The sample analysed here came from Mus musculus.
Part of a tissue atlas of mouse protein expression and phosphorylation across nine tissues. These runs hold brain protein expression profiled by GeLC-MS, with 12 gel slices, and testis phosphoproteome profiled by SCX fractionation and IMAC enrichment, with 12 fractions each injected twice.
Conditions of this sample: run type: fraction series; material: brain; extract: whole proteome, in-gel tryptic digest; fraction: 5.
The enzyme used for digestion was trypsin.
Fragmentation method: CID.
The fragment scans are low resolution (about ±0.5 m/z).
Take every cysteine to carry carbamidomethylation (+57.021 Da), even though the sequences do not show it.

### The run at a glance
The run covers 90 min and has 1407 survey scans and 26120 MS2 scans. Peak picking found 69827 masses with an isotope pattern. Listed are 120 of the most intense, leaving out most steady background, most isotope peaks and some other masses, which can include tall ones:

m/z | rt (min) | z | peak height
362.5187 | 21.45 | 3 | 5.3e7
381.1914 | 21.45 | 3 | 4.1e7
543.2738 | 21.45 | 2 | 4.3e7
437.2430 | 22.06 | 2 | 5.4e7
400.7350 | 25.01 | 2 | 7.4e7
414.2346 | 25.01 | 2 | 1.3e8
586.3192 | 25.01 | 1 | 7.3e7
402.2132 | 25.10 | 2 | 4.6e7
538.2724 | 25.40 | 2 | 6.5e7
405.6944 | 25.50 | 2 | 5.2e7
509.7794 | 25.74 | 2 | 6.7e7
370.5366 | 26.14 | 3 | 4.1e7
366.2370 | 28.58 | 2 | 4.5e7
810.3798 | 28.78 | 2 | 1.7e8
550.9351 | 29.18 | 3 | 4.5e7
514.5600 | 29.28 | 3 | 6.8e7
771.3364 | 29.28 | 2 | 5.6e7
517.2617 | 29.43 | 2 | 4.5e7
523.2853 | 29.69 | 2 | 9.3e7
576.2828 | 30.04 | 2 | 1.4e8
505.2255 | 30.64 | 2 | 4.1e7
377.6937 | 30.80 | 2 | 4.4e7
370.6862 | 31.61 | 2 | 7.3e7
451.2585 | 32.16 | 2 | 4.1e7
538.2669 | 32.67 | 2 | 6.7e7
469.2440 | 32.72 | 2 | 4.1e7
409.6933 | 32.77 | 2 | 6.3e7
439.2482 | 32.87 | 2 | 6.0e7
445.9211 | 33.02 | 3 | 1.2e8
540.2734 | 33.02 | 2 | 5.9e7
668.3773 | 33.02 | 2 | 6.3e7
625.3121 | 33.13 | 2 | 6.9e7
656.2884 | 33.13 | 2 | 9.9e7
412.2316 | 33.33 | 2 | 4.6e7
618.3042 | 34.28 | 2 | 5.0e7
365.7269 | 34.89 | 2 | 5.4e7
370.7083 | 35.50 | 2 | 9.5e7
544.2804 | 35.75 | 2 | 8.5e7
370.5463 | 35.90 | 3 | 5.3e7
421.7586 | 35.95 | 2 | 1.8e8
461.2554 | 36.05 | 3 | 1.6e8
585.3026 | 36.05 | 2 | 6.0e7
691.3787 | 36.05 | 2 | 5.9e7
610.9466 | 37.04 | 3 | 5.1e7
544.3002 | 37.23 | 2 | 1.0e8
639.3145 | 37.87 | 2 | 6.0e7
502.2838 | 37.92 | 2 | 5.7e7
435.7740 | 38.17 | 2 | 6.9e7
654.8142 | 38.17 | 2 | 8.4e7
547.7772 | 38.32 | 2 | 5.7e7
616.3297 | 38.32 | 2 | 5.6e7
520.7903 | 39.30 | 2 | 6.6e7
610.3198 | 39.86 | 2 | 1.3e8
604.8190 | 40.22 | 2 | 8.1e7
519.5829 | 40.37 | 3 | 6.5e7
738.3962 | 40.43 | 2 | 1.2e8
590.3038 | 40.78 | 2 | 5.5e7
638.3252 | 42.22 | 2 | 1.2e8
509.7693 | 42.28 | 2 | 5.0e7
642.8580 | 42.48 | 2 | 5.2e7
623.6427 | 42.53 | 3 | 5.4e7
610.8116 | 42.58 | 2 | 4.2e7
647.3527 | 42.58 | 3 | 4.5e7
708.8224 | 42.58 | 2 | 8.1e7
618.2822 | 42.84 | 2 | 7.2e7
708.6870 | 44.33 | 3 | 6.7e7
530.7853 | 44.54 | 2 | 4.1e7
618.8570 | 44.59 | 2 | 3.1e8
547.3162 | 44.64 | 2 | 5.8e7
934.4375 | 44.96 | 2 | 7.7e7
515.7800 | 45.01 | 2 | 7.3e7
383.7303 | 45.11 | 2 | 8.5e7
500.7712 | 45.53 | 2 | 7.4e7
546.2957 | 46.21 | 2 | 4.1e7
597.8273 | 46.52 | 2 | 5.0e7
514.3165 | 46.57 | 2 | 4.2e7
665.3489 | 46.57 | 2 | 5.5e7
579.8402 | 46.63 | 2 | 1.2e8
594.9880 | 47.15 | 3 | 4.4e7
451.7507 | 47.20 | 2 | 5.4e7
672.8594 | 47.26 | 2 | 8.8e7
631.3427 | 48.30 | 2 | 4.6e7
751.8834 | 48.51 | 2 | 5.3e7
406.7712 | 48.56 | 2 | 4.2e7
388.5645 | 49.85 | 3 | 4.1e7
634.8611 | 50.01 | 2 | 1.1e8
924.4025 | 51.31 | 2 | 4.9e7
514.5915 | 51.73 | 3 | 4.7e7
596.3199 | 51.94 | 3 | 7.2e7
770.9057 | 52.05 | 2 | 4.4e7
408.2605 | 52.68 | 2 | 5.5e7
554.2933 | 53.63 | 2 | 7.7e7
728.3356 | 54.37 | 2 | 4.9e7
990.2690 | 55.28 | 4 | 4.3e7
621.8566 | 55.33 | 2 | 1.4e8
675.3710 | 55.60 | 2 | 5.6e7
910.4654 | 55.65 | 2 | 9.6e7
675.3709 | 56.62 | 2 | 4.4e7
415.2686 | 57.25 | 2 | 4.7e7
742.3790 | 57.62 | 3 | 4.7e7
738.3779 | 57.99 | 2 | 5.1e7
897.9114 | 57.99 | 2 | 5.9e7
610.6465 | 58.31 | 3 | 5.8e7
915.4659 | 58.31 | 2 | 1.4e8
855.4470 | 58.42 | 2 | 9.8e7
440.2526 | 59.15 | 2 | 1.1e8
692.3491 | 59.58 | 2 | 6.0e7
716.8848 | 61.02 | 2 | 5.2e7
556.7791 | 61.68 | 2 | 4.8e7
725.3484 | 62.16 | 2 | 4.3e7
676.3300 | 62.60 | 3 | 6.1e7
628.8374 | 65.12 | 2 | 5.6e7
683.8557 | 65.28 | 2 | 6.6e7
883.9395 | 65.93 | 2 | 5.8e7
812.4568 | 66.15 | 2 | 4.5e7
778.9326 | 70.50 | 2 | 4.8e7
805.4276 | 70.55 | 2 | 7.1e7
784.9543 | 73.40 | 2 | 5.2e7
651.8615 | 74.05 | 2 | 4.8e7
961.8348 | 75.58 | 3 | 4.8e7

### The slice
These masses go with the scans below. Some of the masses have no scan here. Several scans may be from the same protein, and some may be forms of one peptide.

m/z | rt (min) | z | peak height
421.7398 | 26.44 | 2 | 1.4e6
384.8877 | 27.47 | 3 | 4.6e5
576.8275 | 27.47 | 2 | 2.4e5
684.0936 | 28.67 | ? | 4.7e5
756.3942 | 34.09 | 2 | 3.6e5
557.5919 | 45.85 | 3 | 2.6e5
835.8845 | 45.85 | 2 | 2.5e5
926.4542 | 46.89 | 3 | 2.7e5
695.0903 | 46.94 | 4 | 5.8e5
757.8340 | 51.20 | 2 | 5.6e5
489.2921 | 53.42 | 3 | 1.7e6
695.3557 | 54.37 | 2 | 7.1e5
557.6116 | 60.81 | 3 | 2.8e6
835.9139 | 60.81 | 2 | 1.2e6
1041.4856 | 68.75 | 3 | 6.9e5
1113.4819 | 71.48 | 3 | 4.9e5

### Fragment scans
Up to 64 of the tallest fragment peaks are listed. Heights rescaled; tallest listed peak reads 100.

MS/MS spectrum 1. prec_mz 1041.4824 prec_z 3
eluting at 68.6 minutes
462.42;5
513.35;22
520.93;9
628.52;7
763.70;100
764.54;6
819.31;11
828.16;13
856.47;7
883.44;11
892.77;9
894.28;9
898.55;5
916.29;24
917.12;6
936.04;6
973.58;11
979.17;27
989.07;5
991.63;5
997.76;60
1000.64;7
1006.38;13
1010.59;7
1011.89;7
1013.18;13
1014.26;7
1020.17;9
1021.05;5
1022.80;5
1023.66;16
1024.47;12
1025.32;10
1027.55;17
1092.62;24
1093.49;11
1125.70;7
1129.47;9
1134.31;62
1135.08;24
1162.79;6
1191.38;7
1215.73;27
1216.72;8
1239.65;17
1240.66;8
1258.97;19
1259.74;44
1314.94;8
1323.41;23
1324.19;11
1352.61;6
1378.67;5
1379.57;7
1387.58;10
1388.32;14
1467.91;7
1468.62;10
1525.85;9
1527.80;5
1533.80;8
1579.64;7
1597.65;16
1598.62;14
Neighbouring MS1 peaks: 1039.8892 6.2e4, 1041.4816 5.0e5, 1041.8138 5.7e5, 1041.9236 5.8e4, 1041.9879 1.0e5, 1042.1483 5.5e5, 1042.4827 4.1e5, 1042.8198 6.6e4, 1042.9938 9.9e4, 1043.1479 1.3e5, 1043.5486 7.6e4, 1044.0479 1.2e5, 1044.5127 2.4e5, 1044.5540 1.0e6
Best match: GMCEQSYWSPLEEPPYQSPLDDPLRK (secure)
From: Tetratricopeptide repeat protein 7B (Ttc7b, E9Q6P5)
Ions assigned: y4 513.35; y5 628.52; y9^2+ 520.93; y13 1525.85; y13^2+ 763.70; y14^2+ 828.16; y15^2+ 892.77; y17^2+ 997.76; y20^2+ 1215.73; y21^2+ 1258.97; y22^2+ 1323.41; y23^2+ 1387.58; y24^2+ 1467.91; y24^3+ 979.17; b9 1129.47; b12 1468.62; b13 1597.65; y15-H2O^2+ 883.44; y23-H2O^2+ 1378.67; b13-H2O 1579.64; y19^2+ or b19^2+ 1134.31; b13 13C 1598.62

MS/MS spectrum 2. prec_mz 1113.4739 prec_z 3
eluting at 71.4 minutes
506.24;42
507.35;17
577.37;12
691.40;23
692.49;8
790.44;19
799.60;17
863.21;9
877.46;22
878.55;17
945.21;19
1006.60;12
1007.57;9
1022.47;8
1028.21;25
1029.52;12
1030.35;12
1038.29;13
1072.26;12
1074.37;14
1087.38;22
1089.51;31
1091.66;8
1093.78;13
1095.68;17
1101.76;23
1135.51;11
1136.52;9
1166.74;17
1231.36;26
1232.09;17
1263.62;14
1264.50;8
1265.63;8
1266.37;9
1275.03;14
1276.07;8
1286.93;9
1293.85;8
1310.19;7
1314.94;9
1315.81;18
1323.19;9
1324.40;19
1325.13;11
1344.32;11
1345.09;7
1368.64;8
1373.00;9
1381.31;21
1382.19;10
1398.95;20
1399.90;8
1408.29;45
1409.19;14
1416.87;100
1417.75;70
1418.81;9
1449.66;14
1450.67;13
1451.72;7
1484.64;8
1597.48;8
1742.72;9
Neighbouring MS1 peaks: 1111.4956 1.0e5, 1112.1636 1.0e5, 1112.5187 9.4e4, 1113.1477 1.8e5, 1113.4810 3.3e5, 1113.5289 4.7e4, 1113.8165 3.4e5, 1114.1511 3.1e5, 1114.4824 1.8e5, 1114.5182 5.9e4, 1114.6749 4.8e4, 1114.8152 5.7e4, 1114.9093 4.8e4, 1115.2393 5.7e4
Best match: MTSAFIDHFGFN(deam)DEEFGEQEESVNAPFDK (probable); or MTSAFIDHFGFNDEEFGEQ(deam)EESVNAPFDK (outside chance)
Same sequence; the site is what is uncertain.
From: Serine/threonine-protein phosphatase 6 regulatory subunit 1 (Ppp6r1, Q7TSI3)
Ions assigned (best match): y4 506.24; y5 577.37; y6 691.40; y7 790.44; y8 877.46; y9 1006.60; y10 1135.51; y11 1263.62; y13 1449.66; y22^2+ 1286.93; b13 1484.64; b15 1742.72; b18^2+ 1038.29; b21^2+ 1231.36; b22^2+ 1275.03; b25^2+ 1416.87; b10-H2O 1089.51; b18-H2O^2+ 1029.52; b25-H2O^2+ 1408.29; a9 1022.47; y4 13C 507.35; y6 13C 692.49; y9 13C 1007.57; y10 13C 1136.52; y11 13C 1264.50; y13 13C 1450.67

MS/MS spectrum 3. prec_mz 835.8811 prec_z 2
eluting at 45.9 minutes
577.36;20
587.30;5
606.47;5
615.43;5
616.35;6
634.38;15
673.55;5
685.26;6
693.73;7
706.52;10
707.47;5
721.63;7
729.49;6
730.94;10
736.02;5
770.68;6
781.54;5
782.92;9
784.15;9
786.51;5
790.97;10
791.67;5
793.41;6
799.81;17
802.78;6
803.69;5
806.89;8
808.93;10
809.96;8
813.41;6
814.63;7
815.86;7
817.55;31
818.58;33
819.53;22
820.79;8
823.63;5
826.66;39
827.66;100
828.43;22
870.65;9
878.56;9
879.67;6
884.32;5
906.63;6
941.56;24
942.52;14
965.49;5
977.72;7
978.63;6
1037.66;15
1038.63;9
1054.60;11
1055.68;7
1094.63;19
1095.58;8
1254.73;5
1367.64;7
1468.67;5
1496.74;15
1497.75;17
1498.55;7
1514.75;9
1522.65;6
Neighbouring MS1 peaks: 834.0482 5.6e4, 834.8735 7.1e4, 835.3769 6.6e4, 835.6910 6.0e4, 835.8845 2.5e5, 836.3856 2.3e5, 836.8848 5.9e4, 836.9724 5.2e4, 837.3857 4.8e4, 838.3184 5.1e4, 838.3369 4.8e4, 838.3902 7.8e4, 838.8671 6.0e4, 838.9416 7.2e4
Best match: RGQYEMLSECLER (secure)
From: Tetratricopeptide repeat protein 7B (Ttc7b, E9Q6P5)
Ions assigned: y4 577.36; y5 706.52; y6 793.41; y7 906.63; y8 1037.66; y11^2+ 729.49; y12 1514.75; b5 634.38; b7 878.56; b8 965.49; b9 1094.63; b10 1254.73; b11 1367.64; b12 1496.74; y12-NH3 1497.75; b5-H2O 616.35; a5 606.47; p-H2O^2+ 826.66; y5 13C 707.47; b7 13C 879.67; y8 13C 1038.63; b9 13C 1095.58

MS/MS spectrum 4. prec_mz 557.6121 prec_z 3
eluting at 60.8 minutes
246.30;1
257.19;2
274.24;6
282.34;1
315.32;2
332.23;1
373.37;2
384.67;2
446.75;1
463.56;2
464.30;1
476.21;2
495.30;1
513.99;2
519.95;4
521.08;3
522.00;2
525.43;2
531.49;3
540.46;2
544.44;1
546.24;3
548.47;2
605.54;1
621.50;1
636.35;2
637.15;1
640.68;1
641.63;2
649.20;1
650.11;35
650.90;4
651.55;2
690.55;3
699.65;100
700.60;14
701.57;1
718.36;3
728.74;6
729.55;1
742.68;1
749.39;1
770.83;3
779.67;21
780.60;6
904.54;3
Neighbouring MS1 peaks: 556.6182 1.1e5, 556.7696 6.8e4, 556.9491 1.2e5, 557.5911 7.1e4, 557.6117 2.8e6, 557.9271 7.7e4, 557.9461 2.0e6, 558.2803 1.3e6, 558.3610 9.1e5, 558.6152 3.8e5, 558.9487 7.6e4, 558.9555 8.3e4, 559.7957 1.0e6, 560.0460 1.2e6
Best match: LCVGSLHWLEEAEK (secure)
From: Tetratricopeptide repeat protein 7B (Ttc7b, E9Q6P5)
Ions assigned: y6 718.36; y7 904.54; y11^2+ 650.11; y12^2+ 699.65; y13^2+ 779.67; b2 274.24

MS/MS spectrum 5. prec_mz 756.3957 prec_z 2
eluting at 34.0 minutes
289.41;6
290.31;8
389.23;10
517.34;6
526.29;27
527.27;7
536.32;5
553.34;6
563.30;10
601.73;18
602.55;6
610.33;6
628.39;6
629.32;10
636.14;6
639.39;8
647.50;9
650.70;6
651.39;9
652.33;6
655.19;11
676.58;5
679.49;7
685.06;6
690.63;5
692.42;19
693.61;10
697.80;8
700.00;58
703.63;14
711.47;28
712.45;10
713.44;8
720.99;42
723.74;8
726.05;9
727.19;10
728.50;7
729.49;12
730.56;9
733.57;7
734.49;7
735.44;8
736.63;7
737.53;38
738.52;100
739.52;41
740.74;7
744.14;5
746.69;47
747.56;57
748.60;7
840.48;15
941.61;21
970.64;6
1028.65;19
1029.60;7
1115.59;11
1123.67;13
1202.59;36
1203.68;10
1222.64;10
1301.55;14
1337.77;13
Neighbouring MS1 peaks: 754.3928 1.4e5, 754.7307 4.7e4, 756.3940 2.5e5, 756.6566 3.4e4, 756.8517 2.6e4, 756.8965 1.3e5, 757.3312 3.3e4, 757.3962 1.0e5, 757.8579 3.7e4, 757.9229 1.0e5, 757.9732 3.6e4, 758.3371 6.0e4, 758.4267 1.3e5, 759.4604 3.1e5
Best match: LPVSSSTSNLHVDR (secure)
From: Tetratricopeptide repeat protein 7B (Ttc7b, E9Q6P5)
Ions assigned: y2 290.31; y3 389.23; y4 526.29; y5 639.39; y7 840.48; y8 941.61; y9 1028.65; y10 1115.59; y11 1202.59; y12 1301.55; y12^2+ 651.39; y13^2+ 700.00; b11 1123.67; b12 1222.64; b13 1337.77; y6-H2O 735.44; b6-H2O 553.34; p-H2O^2+ 747.56; y4 13C 527.27; y9 13C 1029.60; y11 13C 1203.68

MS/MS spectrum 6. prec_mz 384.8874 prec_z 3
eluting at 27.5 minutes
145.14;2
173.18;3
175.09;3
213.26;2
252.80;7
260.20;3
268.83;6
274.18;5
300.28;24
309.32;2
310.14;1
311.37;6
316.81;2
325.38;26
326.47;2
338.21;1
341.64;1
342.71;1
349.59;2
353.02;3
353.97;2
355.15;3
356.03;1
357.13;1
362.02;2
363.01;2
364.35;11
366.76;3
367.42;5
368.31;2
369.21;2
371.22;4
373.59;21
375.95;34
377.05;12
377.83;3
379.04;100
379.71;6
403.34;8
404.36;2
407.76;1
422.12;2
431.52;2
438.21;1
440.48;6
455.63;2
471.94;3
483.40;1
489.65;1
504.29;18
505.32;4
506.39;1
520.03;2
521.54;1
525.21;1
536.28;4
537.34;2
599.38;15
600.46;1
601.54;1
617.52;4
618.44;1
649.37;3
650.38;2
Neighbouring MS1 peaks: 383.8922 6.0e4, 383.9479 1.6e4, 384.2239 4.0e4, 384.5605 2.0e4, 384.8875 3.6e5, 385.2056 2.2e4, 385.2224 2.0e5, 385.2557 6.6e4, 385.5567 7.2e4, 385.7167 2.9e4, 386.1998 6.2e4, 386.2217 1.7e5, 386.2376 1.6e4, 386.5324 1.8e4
Best match: GPRPQLTEVR (secure)
From: Tetratricopeptide repeat protein 7B (Ttc7b, E9Q6P5)
Ions assigned: y1 175.09; y2 274.18; y3 403.34; y4 504.29; y5 617.52; y6^2+ 373.59; b5 536.28; b5^2+ 268.83; b6 649.37; b6^2+ 325.38; b7^2+ 375.95; y5-H2O 599.38; y5-H2O^2+ 300.28; y6-H2O^2+ 364.35; p-H2O^3+ 379.04; y3 13C 404.36; y4 13C 505.32; b5 13C 537.34; y5-H2O 13C 600.46; y5 13C 618.44; b6 13C 650.38

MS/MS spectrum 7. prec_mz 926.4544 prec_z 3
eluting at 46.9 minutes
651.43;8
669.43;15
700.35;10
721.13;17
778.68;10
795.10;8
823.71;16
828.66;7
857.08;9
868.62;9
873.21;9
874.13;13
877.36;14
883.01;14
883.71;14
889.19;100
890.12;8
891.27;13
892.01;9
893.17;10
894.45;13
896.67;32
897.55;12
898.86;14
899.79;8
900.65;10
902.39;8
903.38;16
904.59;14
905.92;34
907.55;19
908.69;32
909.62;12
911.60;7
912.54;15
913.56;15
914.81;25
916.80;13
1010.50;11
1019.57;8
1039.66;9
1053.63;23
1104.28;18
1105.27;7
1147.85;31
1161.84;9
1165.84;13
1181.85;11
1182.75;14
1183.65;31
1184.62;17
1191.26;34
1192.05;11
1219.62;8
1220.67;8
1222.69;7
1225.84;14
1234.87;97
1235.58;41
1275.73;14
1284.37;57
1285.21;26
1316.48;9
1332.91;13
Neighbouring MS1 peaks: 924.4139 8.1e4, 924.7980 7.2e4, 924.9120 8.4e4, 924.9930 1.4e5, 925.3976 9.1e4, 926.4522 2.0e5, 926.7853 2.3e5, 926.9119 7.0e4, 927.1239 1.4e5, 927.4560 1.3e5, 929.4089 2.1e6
Best match: LPVSSSTSNLHVDREQDVITCYEK (secure)
From: Tetratricopeptide repeat protein 7B (Ttc7b, E9Q6P5)
Ions assigned: y5 700.35; y7 912.54; y12^2+ 778.68; y14^2+ 896.67; y17^2+ 1053.63; y18^2+ 1104.28; y19^2+ 1147.85; y20^2+ 1191.26; y21^2+ 1234.87; y23^2+ 1332.91; y23^3+ 889.19; b12 1222.69; b13^2+ 669.43; b19^2+ 1039.66; b23^2+ 1316.48; y7-H2O 894.45; y22^2+ or y10 1284.37

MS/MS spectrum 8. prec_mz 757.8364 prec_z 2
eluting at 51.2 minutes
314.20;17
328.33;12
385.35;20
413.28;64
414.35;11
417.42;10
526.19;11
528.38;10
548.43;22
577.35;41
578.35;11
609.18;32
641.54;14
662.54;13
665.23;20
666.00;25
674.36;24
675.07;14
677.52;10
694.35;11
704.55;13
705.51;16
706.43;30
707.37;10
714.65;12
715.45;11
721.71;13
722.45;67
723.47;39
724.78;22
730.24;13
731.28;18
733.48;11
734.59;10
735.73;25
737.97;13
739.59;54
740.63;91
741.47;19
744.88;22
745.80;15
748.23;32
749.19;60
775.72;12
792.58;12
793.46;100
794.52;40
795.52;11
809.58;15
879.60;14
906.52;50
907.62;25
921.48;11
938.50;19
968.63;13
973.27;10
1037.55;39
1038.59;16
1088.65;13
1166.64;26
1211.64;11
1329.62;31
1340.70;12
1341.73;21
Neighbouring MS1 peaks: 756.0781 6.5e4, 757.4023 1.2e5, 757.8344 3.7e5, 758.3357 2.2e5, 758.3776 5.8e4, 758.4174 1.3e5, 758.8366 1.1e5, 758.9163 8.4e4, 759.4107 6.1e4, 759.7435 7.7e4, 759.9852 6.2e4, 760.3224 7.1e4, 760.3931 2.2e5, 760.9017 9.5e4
Against scan 3, the neutral mass is about 156.09 Da lighter. The peaks in common include that scan's y4, y5, y6, y7 and y8. Shifted by that mass: that scan's b7 to 722.45 (b6 here), b9 to 938.50 (b8 here), b11 to 1211.64 (b10 here), b12 to 1340.70 (b11 here).
Best match: GQYEMLSECLER (secure)
From: Tetratricopeptide repeat protein 7B (Ttc7b, E9Q6P5)
Ions assigned: y3 417.42; y4 577.35; y5 706.43; y6 793.46; y7 906.52; y8 1037.55; y9 1166.64; y10 1329.62; b5 609.18; b6 722.45; b8 938.50; b10 1211.64; b11 1340.70; b8-NH3 921.48; a6 694.35; p-H2O^2+ 749.19; y4 13C 578.35; y5 13C 707.37; b6 13C 723.47; y6 13C 794.52; y7 13C 907.62; y8 13C 1038.59

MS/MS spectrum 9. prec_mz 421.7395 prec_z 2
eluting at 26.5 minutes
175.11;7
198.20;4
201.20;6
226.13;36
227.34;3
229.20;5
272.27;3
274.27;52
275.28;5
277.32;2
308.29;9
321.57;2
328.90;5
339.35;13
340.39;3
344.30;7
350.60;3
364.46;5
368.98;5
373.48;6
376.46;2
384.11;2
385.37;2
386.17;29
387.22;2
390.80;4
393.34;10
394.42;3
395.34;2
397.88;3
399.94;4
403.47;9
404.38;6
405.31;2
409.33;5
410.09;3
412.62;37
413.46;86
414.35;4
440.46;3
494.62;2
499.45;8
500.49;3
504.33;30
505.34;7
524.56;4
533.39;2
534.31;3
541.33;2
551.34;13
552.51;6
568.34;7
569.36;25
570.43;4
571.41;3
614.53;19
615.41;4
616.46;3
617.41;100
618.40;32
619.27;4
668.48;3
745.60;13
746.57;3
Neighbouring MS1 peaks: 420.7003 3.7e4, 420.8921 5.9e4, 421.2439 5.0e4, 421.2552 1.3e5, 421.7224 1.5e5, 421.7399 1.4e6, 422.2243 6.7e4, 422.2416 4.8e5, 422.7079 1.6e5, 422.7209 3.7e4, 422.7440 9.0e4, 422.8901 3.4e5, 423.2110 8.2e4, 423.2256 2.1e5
Against scan 6, the neutral mass is about 310.18 Da lighter. Shared peaks include scan 6's y1, y2, y3, y4 and y5. Moved by the same mass: scan 6's b5 to 226.13 (b2 here), b6 to 339.35 (b3 here).
Best match: PQLTEVR (secure)
From: Tetratricopeptide repeat protein 7B (Ttc7b, E9Q6P5)
Ions assigned: y1 175.11; y2 274.27; y3 403.47; y4 504.33; y5 617.41; y6 745.60; b2 226.13; b3 339.35; b4 440.46; b5 569.36; b6 668.48; y3-NH3 386.17; b5-H2O 551.34; a2 198.20; p-H2O^2+ 412.62; y3-NH3 13C 387.22; y4 13C 505.34; b5-H2O 13C 552.51; b5 13C 570.43; y5 13C 618.40; y6 13C 746.57

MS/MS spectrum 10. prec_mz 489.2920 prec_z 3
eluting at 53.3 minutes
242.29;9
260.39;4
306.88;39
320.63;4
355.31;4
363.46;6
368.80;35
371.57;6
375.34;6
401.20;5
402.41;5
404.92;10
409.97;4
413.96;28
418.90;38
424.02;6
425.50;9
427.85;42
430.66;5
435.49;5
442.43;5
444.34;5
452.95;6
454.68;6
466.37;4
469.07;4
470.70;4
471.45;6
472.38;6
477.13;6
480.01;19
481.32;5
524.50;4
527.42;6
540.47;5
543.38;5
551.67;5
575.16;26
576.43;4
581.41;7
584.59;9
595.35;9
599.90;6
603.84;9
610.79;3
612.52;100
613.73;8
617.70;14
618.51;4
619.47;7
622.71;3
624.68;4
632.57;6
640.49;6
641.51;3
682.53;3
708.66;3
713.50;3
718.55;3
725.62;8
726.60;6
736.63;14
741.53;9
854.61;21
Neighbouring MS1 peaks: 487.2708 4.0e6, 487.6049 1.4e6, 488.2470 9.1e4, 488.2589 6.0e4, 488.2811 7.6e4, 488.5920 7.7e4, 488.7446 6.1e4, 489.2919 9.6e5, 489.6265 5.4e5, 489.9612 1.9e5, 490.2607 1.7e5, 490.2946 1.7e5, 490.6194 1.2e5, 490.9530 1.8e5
Best match: LKPDDATIPLLAAK (favoured)
From: Tetratricopeptide repeat protein 7B (Ttc7b, E9Q6P5), if the peptide is right
Ions assigned: y4 402.41; y6 612.52; y6^2+ 306.88; y7 725.62; y8^2+ 413.96; b2 242.29; b6 640.49; b7 741.53; b8 854.61; b8^2+ 427.85; y8-H2O^2+ 404.92; b8-H2O^2+ 418.90; b6 13C 641.51

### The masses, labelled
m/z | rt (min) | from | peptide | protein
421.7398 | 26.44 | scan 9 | PQLTEVR | Ttc7b
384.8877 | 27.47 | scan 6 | GPRPQLTEVR | Ttc7b
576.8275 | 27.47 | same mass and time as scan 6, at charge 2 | GPRPQLTEVR | Ttc7b
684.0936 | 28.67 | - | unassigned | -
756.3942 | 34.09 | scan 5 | LPVSSSTSNLHVDR | Ttc7b
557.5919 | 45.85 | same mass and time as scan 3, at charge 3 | RGQYEMLSECLER | Ttc7b
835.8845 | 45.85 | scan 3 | RGQYEMLSECLER | Ttc7b
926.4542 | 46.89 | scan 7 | LPVSSSTSNLHVDREQDVITCYEK | Ttc7b
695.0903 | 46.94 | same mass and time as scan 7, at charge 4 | LPVSSSTSNLHVDREQDVITCYEK | Ttc7b
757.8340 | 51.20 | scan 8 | GQYEMLSECLER | Ttc7b
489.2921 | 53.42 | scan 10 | LKPDDATIPLLAAK (uncertain) | Ttc7b, if the peptide is right
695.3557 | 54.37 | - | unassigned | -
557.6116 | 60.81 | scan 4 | LCVGSLHWLEEAEK | Ttc7b
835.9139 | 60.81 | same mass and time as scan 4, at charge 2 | LCVGSLHWLEEAEK | Ttc7b
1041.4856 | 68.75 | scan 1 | GMCEQSYWSPLEEPPYQSPLDDPLRK | Ttc7b
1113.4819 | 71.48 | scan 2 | MTSAFIDHFGFN(deam)DEEFGEQEESVNAPFDK (site uncertain) | Ppp6r1

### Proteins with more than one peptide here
- Scans 1, 3, 4, 5, 6, 7, 8 and 9: 8 peptides of Tetratricopeptide repeat protein 7B (Ttc7b, E9Q6P5). These scans cover residues 70-79, 155-178, 272-297, 376-388 and 440-453 of its 843 residues. Scan 10 may belong here too.